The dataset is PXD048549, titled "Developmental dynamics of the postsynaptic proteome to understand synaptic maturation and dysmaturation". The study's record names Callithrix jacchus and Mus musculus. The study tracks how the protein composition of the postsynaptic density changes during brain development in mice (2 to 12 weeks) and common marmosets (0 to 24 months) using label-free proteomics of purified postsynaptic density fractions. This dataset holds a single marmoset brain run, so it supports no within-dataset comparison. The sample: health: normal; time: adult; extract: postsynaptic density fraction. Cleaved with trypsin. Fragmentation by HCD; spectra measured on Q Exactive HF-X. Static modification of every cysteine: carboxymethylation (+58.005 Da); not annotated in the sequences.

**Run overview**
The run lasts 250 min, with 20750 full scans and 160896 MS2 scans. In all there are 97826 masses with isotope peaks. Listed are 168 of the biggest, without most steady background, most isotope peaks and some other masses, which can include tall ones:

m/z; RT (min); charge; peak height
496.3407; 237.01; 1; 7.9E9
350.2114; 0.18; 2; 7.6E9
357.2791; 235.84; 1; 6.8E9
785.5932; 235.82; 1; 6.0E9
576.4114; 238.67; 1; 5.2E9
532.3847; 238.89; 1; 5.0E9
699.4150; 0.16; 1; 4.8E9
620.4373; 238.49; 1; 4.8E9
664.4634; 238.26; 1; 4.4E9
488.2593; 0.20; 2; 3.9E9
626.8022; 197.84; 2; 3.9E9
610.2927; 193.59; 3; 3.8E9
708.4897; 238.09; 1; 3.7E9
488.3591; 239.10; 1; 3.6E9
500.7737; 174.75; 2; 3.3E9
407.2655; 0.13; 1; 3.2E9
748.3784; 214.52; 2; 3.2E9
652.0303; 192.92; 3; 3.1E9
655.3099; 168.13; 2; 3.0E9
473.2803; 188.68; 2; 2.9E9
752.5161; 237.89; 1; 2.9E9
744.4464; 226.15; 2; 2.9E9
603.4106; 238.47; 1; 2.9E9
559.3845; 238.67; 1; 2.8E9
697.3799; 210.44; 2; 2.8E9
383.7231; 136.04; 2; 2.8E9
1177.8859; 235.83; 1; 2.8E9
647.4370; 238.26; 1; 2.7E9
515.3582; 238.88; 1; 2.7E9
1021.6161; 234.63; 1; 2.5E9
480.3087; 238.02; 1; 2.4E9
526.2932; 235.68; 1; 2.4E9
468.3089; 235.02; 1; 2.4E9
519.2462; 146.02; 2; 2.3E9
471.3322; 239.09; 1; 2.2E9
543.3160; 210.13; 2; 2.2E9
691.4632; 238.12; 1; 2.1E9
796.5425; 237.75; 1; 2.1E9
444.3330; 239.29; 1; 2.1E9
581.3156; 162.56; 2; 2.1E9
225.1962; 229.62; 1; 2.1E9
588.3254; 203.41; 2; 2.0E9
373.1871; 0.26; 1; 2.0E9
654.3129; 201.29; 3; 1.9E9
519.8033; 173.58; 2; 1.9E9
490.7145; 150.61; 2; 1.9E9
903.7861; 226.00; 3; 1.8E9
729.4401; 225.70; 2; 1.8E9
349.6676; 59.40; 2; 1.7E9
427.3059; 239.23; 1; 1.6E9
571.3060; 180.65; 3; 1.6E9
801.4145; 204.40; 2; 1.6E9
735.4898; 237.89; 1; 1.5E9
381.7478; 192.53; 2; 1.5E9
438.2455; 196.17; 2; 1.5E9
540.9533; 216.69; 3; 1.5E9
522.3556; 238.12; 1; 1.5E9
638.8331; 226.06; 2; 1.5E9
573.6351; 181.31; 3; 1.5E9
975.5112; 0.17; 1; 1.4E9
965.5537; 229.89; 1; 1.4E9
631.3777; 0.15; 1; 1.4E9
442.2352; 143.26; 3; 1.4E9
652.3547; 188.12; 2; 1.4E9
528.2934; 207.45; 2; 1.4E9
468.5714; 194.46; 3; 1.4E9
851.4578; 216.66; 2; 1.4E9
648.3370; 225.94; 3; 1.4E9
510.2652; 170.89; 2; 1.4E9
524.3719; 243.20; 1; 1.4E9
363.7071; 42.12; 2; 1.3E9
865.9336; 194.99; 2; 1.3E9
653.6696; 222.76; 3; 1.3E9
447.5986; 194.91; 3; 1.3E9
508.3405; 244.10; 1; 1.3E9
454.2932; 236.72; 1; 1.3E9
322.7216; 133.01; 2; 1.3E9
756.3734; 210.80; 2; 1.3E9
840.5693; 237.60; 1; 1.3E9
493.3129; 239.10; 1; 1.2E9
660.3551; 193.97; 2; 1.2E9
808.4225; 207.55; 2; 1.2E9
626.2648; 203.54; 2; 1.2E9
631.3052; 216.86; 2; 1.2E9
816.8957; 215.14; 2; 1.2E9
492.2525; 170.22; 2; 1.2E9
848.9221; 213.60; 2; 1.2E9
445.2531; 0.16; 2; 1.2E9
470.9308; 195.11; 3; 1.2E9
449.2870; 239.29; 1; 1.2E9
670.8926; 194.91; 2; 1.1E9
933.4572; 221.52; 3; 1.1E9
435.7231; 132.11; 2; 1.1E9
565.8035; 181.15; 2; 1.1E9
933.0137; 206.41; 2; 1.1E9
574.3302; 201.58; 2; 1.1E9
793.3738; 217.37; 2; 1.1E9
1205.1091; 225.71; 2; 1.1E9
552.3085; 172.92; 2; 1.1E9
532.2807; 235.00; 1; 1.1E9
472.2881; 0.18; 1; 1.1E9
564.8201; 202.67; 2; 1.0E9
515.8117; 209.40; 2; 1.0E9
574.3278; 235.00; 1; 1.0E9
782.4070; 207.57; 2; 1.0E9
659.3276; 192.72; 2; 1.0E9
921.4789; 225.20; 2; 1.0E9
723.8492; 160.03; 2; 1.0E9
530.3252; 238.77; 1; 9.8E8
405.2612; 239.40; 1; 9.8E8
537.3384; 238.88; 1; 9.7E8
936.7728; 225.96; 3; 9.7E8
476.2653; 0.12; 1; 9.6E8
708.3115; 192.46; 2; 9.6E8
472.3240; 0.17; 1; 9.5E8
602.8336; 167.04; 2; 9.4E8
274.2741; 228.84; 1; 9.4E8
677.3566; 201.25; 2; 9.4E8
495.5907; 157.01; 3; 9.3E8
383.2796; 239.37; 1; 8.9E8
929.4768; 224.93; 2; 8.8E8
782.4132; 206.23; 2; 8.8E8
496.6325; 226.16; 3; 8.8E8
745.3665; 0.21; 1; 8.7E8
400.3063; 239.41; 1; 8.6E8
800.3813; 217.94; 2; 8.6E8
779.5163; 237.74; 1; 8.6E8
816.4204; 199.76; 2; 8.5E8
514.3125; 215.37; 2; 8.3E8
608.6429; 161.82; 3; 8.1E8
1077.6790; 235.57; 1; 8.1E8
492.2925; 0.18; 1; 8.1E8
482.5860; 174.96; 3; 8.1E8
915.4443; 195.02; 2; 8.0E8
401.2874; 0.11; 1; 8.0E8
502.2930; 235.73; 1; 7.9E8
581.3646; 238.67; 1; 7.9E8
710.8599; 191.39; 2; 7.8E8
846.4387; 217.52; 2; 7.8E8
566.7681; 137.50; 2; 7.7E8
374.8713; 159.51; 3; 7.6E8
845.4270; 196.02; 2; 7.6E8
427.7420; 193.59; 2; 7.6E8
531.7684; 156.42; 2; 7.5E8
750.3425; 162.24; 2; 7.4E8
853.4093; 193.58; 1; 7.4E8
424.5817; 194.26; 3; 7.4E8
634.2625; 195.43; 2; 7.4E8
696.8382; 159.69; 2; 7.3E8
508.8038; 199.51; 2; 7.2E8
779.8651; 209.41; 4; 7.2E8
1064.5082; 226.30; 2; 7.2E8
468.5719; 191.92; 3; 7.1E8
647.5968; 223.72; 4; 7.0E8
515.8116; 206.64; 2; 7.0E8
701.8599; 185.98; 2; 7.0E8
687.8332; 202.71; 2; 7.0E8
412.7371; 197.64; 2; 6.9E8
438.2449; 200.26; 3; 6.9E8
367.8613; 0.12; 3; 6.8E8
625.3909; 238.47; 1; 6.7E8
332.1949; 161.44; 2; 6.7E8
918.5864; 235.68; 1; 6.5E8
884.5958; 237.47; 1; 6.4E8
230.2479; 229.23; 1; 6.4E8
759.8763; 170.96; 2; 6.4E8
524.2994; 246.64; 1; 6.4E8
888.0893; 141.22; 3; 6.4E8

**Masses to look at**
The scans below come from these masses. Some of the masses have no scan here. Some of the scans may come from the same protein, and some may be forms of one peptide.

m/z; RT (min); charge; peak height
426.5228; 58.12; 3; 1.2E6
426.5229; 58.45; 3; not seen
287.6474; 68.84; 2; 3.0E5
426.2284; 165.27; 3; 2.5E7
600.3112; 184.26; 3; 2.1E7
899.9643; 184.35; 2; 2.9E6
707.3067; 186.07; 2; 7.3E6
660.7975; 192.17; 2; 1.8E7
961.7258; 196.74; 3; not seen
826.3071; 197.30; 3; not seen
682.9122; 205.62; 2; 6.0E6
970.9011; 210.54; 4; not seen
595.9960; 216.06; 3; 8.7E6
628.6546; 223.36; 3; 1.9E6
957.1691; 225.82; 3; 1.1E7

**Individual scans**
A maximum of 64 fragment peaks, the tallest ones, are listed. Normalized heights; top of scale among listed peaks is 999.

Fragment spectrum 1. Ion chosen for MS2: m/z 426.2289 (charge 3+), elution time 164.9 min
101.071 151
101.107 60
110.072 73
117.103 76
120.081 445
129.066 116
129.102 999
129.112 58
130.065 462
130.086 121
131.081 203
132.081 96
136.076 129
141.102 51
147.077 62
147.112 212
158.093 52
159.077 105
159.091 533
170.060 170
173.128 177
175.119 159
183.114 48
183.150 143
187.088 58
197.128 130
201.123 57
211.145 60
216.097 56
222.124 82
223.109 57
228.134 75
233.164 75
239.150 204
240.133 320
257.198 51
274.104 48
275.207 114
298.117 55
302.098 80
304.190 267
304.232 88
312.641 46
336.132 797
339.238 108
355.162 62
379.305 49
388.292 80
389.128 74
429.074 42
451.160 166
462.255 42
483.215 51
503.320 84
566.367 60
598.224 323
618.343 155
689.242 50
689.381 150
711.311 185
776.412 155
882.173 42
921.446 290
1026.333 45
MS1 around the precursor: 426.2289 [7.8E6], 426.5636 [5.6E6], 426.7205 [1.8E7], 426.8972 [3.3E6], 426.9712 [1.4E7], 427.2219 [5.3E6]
Fragment ions: y1 = 175.119; y2 = 336.132; y3 = 451.160; y4 = 598.224; y5 = 711.311; y7 = 921.446; b2 = 228.134; b5 = 566.367; y1-NH3 = 158.093; int. KPI = 339.238; Q immonium = 101.071; K immonium = 101.107; F immonium = 120.081; R immonium = 129.112
Matches:
* VQKPIIFDCR, very strong
From: Prohibitin (PHB1, F7AH92)

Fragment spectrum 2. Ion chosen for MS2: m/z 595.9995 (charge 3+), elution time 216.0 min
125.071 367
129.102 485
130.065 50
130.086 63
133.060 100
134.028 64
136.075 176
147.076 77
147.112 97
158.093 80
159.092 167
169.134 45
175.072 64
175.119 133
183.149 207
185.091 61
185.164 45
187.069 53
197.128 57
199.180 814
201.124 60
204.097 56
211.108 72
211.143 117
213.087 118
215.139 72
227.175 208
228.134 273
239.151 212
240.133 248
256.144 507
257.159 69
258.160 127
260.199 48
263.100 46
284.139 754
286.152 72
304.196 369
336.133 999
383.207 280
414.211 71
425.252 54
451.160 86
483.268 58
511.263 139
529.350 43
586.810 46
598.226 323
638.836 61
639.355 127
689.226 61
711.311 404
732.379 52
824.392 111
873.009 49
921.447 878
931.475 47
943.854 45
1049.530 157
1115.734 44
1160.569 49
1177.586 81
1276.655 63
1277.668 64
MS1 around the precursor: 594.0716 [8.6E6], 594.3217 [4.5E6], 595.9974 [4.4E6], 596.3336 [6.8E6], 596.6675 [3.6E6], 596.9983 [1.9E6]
Relative to scan 1, this peptide measures about 509.31 Da heavier. Recurring here: scan 1's y1, y2, y3, y4, y5 and y7.
Fragment ions: y1 = 175.119; y2 = 336.133; y3 = 451.160; y4 = 598.226; y5 = 711.311; y6 = 824.392; y7 = 921.447; y8 = 1049.530; y9 = 1177.586; y10 = 1276.655; y10++ = 638.836; b2 = 227.175; y1-NH3 = 158.093; y9-NH3 = 1160.569; a2 = 199.180; int. IP-CO = 183.149; int. IP = 211.143; int. VQ = 228.134; int. PW-CO = 256.144; int. QK = 257.159; int. WV-CO = 258.160; int. FD = 263.100; int. PW = 284.139; int. WV = 286.152; int. PWV = 383.207; int. WVQ = 414.211; int. PWVQ = 511.263; int. PWVQK = 639.355; W immonium = 159.092; y10 isotope = 1277.668
Matches:
* LIPWVQKPIIFDCR, very strong
From: Prohibitin (PHB1, F7AH92)

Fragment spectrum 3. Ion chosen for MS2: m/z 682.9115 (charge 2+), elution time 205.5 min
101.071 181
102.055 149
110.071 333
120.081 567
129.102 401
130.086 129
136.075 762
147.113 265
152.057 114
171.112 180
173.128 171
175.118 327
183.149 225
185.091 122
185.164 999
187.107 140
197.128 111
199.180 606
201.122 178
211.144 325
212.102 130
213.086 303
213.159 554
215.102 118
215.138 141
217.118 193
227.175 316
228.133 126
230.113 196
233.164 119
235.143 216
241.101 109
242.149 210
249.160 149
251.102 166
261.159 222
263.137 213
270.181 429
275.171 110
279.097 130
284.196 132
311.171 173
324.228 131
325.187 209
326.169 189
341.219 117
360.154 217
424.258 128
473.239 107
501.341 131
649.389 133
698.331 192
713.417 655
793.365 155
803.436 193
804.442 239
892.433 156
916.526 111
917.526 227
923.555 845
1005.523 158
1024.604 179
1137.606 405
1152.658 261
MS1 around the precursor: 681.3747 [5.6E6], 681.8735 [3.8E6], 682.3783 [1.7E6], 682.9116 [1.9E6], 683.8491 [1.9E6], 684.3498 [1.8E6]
Fragment ions: y1 = 147.113; y2 = 275.171; y4 = 501.341; y6 = 713.417; y8 = 923.555; y9 = 1024.604; y11 = 1152.658; b2 = 213.159; b3 = 270.181; b4 = 341.219; y1-H2O = 129.102; y1-NH3 = 130.086; b5-H2O = 424.258; a2 = 185.164; int. GAT-H2O = 212.102; int. GAT = 230.113; int. LGA = 242.149; int. LPD = 326.169; int. PLPDLI = 649.389; Q immonium = 101.071
Matches:
* VLGATPLPDLIQK, very strong
From: Aminopeptidase (NPEPPS, U3CJM4)

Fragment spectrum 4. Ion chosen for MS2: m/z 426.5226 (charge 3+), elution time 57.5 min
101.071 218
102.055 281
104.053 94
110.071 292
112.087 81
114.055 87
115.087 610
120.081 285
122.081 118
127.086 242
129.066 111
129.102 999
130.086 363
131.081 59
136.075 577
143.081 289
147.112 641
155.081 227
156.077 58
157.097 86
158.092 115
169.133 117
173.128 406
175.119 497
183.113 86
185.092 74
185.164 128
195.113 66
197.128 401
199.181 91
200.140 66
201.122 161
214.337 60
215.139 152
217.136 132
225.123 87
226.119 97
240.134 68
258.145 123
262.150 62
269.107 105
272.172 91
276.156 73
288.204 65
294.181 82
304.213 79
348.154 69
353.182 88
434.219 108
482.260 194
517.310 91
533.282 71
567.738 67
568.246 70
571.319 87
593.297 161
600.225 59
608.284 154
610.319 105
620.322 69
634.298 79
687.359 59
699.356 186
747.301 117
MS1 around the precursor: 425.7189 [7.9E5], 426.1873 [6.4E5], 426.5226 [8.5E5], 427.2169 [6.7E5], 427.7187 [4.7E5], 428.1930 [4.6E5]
Fragment ions: y1 = 147.112; y2 = 276.156; y4 = 600.225; y5 = 747.301; y9++ = 567.738; b2 = 143.081; y1-H2O = 129.102; y1-NH3 = 130.086; y2-H2O = 258.145; a2 = 115.087; E immonium = 102.055; F immonium = 120.081; Y immonium = 136.075
Matches:
* AAGSDKFCYEK isolated at M+1, very strong
From: ADAM metallopeptidase domain 23 (ADAM23, A0A5F4VY19)

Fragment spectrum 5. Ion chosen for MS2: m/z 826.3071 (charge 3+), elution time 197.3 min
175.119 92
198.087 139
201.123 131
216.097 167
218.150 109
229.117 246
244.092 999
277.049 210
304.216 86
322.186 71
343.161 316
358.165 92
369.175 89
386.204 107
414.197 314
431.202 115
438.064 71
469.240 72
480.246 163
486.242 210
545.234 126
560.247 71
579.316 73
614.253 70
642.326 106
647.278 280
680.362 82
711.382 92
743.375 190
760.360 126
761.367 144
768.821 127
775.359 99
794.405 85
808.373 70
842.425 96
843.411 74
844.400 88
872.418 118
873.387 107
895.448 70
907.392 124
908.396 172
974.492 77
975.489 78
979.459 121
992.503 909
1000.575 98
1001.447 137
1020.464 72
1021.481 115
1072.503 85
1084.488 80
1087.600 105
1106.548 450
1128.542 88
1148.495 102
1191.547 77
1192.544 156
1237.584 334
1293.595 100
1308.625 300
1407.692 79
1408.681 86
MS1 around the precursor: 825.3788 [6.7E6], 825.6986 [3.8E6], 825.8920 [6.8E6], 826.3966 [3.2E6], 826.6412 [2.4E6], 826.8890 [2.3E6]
Fragment ions: y1 = 175.119; y4 = 486.242; y6 = 642.326; y7 = 743.375; y8 = 872.418; y9 = 1001.447; y10 = 1148.495; y14++ = 768.821; b2 = 277.049; b3 = 438.064
Matches:
* CDCTESWGGCIM(ox)EETGVSHSR, strong
From: ADAM metallopeptidase domain 23 (ADAM23, A0A5F4VY19)

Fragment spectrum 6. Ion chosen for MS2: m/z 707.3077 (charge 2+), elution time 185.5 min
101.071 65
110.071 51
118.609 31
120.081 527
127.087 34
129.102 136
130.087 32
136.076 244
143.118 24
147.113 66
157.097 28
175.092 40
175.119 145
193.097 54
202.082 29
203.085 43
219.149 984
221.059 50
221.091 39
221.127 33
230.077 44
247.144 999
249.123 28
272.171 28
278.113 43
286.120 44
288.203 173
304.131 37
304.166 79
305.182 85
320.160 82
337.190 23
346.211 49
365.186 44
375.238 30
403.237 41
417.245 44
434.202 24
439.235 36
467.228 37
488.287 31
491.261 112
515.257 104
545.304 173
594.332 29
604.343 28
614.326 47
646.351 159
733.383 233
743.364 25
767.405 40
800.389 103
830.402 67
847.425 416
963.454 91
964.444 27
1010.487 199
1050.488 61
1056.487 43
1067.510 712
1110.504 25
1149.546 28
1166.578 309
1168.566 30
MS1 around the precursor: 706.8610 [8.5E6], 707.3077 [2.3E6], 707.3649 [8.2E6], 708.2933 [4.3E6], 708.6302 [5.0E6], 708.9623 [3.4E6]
Fragment ions: y1 = 147.113; y3 = 305.182; y4 = 491.261; y5 = 604.343; y6 = 767.405; y8 = 1056.487; b2 = 230.077; y1-H2O = 129.102; y1-NH3 = 130.087; y7-H2O++ = 439.235; a2 = 202.082; Q immonium = 101.071; Y immonium = 136.076
Matches:
* DNQCQYIWGTK, strong
From: ADAM metallopeptidase domain 23 (ADAM23, A0A5F4VY19)

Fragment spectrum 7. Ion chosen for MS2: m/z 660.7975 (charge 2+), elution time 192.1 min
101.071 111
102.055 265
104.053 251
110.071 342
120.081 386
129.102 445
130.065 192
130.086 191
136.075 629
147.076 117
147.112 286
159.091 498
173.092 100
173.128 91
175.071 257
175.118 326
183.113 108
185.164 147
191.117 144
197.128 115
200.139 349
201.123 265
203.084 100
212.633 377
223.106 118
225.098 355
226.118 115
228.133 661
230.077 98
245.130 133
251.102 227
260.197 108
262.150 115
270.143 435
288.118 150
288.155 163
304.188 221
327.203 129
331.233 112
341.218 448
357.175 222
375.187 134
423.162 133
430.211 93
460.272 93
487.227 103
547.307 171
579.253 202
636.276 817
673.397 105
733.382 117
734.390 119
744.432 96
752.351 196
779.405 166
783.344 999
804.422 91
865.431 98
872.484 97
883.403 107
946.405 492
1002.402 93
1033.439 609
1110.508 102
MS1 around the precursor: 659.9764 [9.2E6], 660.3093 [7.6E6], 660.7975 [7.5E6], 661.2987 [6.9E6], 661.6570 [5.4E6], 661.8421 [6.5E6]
Fragment ions: y1 = 175.118; y2 = 262.150; y3 = 423.162; y5 = 579.253; y6 = 636.276; y7 = 783.344; y8 = 946.405; y9 = 1033.439; b2 = 175.071; b3 = 288.155; b4 = 375.187; b3-H2O = 270.143; b4-H2O = 357.175; a2 = 147.076; F immonium = 120.081; Y immonium = 136.075
Matches:
* SSLSYFGGVCSR, very strong
From: ADAM metallopeptidase domain 23 (ADAM23, A0A5F4VY19)

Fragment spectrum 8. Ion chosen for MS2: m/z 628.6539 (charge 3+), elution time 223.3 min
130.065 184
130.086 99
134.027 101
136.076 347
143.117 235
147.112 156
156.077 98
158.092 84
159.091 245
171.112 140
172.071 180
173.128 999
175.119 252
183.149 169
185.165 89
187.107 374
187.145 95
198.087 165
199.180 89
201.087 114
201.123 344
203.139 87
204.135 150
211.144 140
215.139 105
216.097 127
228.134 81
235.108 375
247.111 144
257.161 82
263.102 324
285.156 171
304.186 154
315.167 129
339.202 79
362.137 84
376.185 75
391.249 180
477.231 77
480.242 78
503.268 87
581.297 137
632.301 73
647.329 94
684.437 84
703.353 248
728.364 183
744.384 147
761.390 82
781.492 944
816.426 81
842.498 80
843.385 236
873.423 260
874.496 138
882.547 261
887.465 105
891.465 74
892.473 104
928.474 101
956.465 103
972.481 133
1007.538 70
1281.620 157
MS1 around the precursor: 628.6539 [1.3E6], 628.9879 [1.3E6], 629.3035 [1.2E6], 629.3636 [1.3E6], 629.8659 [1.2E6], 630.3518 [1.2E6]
Fragment ions: y1 = 147.112; y2 = 204.135; y4 = 480.242; y5 = 581.297; y6 = 728.364; y7 = 843.385; y8 = 956.465; y11 = 1281.620; b2 = 201.123; b3 = 362.137; b8 = 928.474; y1-NH3 = 130.086; y2-NH3 = 187.107; y3-H2O = 315.167; a2 = 173.128; int. LDF = 376.185; int. LDFT = 477.231
Matches:
* SLCLKPDLLDFTFEGK, very strong
From: Aminopeptidase (NPEPPS, U3CJM4)

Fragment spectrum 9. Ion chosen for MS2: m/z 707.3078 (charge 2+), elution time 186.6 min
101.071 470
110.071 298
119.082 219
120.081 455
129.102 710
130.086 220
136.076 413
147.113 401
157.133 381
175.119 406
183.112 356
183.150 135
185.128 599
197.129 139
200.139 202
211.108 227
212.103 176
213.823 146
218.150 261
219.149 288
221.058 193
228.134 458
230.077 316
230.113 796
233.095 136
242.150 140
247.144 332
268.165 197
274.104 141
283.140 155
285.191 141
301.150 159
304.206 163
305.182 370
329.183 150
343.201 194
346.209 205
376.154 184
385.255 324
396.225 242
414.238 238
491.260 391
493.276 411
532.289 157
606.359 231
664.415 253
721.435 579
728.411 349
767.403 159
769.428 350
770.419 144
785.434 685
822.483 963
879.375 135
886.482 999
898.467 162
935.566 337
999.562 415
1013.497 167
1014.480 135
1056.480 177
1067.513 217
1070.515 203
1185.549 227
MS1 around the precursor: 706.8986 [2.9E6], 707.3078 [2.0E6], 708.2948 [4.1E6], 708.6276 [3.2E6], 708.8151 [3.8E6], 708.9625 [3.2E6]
The same precursor as scan 6. Recurring here: that scan's b2, y1, y3, y4, y6 and y8.
Fragment ions: y1 = 147.113; y3 = 305.182; y4 = 491.260; y6 = 767.403; y8 = 1056.480; b2 = 230.077; y1-H2O = 129.102; y1-NH3 = 130.086; Q immonium = 101.071; Y immonium = 136.076
Matches:
* DNQCQYIWGTK, strong
From: ADAM metallopeptidase domain 23 (ADAM23, A0A5F4VY19)
Further peaks fit a co-eluting peptide: LATQLTGPVM(ox)PIR, charge 2, m/z 706.90; its peaks: y1 = 175.119; b2 = 185.128; y3 = 385.255; b4 = 414.238; y4 = 532.289; y6 = 728.411; y7 = 785.434; y8 = 886.482; y9 = 999.562

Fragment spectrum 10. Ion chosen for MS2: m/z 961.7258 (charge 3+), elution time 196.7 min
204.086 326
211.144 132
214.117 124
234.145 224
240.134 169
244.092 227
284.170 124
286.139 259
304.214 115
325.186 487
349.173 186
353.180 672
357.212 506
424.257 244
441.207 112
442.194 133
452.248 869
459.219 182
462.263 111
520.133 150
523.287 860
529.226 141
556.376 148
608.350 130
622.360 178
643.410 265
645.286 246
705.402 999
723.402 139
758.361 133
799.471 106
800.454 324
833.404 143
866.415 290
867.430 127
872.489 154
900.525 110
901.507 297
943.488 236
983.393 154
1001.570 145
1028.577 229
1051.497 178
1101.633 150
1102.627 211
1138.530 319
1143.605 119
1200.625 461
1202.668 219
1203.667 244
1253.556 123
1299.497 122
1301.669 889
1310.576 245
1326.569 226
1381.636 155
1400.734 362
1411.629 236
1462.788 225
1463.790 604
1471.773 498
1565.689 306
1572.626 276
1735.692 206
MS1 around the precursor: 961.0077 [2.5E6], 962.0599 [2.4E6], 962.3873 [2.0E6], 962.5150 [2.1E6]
Fragment ions: y2 = 284.170; y5 = 608.350; y6 = 705.402; y7 = 866.415; y9 = 1051.497; y10 = 1138.530; y11 = 1253.556; y12 = 1310.576; y13 = 1411.629; y14 = 1572.626; y15 = 1735.692; y17++ = 983.393; y22++ = 1299.497; b3 = 286.139; b5 = 529.226; int. PNL = 325.186; int. NECD = 520.133
Matches:
* DAVNECDITEYCTGDSGQCPPNLHK, strong
From: ADAM metallopeptidase domain 23 (ADAM23, A0A5F4VY19)

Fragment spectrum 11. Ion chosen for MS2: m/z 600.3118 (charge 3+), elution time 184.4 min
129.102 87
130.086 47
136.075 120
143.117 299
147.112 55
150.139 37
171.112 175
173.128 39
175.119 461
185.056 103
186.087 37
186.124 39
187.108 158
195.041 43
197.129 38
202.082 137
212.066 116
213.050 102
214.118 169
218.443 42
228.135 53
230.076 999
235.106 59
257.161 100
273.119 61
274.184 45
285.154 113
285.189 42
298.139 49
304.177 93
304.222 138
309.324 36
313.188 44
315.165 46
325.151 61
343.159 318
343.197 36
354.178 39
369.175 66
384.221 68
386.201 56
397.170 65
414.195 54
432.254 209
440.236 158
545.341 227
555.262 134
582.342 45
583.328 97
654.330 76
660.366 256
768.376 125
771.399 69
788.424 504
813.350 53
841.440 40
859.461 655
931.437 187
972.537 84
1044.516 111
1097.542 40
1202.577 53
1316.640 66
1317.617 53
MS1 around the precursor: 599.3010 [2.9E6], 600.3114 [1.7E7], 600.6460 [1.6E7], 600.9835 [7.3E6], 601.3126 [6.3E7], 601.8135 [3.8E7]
Fragment ions: y1 = 175.119; y4 = 440.236; y5 = 555.262; y6 = 654.330; y7 = 768.376; y8 = 931.437; y9 = 1044.516; y11 = 1202.577; y12 = 1316.640; b2 = 171.112; b3 = 228.135; b4 = 285.154; b5 = 384.221; y10-H2O = 1097.542; a2 = 143.117; a4 = 257.161; int. AGG = 186.087; int. GGV = 214.118; int. NSA = 273.119; int. VVN = 313.188; int. VDAG = 343.159; int. NSAL = 386.201; Y immonium = 136.075
Matches:
* VAGGVVNSALYNVDAGHR, very strong
From: Prohibitin (PHB1, F7AH92)

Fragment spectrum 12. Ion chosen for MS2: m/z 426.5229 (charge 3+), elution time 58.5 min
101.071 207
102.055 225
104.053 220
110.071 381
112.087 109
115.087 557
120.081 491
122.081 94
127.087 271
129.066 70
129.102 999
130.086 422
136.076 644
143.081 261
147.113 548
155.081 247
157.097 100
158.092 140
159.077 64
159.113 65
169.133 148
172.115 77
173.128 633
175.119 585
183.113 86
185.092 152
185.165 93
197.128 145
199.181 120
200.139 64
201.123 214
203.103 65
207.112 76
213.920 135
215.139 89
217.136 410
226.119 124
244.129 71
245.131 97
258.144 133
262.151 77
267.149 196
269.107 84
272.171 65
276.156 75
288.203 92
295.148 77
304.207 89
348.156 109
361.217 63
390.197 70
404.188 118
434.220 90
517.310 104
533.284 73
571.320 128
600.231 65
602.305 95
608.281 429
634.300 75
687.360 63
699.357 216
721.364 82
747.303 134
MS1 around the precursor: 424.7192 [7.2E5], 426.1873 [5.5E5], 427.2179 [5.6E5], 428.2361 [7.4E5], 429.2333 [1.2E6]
Fragment ions: y1 = 147.113; y2 = 276.156; y4 = 600.231; y5 = 747.303; b2 = 143.081; y1-H2O = 129.102; y1-NH3 = 130.086; y2-H2O = 258.144; a2 = 115.087; E immonium = 102.055; F immonium = 120.081; Y immonium = 136.076
Matches:
* AAGSDKFCYEK isolated at M+1, very strong
From: ADAM metallopeptidase domain 23 (ADAM23, A0A5F4VY19)

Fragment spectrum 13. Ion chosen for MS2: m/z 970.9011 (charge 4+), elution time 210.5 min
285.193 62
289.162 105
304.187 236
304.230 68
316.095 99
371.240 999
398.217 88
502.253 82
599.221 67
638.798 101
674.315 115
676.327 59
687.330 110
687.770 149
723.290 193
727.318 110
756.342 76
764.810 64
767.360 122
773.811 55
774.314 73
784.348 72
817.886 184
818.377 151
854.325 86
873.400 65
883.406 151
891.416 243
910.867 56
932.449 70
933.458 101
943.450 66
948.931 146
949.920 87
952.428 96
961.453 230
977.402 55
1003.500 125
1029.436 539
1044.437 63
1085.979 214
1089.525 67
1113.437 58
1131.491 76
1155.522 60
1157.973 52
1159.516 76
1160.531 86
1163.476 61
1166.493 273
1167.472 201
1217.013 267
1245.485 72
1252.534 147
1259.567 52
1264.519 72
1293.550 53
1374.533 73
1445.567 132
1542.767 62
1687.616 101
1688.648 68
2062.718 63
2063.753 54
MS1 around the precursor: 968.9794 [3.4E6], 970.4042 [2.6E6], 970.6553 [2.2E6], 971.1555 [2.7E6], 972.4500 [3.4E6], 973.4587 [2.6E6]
Fragment ions: y3 = 371.240; y8 = 1003.500; y8++ = 502.253; y11++ = 638.798; y12++ = 674.315; y13++ = 767.360; y14++ = 817.886; y15++ = 891.416; y16++ = 948.931; y17++ = 1029.436; y18++ = 1085.979; y19++ = 1166.493; y20++ = 1217.013; y21++ = 1252.534; b3 = 285.193; b7 = 727.318; b8 = 784.348; b9 = 883.406; b10 = 1044.437; b12 = 1245.485; b13 = 1374.533; b13++ = 687.770; b14 = 1445.567; b14++ = 723.290; b15++ = 773.811; b16++ = 854.325; b17++ = 910.867; y11-NH3 = 1259.567; y19-NH3++ = 1157.973; b11-H2O = 1113.437; b15-H2O++ = 764.810; a8 = 756.342; b15++ isotope = 774.314
Matches:
* GKVCSGHGVCSNEATCICDFTWAGTDCSIRDPVR isolated at M+3, very strong
From: ADAM metallopeptidase domain 23 (ADAM23, A0A5F4VY19)

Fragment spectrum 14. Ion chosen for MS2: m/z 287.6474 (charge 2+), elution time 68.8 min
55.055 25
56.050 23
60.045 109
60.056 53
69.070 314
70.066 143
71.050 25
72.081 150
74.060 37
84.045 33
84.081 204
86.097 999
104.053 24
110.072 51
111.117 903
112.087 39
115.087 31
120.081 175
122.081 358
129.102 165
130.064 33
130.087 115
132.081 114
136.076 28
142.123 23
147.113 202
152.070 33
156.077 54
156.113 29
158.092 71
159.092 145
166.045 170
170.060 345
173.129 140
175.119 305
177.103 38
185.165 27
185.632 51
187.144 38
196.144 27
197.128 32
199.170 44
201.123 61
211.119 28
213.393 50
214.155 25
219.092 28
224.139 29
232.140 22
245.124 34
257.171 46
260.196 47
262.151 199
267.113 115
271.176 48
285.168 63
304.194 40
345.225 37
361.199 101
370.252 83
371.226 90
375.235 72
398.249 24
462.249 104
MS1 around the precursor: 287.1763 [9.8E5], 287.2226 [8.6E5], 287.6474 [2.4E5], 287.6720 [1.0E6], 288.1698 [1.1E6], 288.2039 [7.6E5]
Fragment ions: none made
Matches: unknown

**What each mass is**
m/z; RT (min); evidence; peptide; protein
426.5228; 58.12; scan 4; AAGSDKFCYEK isolated at M+1; ADAM23
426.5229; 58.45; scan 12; AAGSDKFCYEK isolated at M+1; ADAM23
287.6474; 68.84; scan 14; no label; -
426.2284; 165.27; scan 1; VQKPIIFDCR; PHB1
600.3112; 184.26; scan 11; VAGGVVNSALYNVDAGHR; PHB1
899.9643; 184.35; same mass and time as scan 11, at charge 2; VAGGVVNSALYNVDAGHR; PHB1
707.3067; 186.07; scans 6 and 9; DNQCQYIWGTK; ADAM23
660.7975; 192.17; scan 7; SSLSYFGGVCSR; ADAM23
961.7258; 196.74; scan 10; DAVNECDITEYCTGDSGQCPPNLHK; ADAM23
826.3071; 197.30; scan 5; CDCTESWGGCIM(ox)EETGVSHSR; ADAM23
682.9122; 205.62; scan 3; VLGATPLPDLIQK; NPEPPS
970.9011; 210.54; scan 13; GKVCSGHGVCSNEATCICDFTWAGTDCSIRDPVR isolated at M+3; ADAM23
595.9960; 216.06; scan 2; LIPWVQKPIIFDCR; PHB1
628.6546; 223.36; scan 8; SLCLKPDLLDFTFEGK; NPEPPS
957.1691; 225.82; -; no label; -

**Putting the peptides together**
- Scans 1, 2 and 11: 3 peptides of Prohibitin (PHB1, F7AH92). These scans cover residues 18-35 and 57-70 of its 272 residues.
- Scans 3 and 8: 2 peptides of Aminopeptidase (NPEPPS, U3CJM4). These scans cover residues 66-81 and 784-796 of its 921 residues.
- Scans 4, 5, 6, 7, 9, 10, 12 and 13: 6 peptides of ADAM metallopeptidase domain 23 (ADAM23, A0A5F4VY19). These scans cover residues 399-410, 450-470, 562-586, 608-629 and 742-775 of its 832 residues.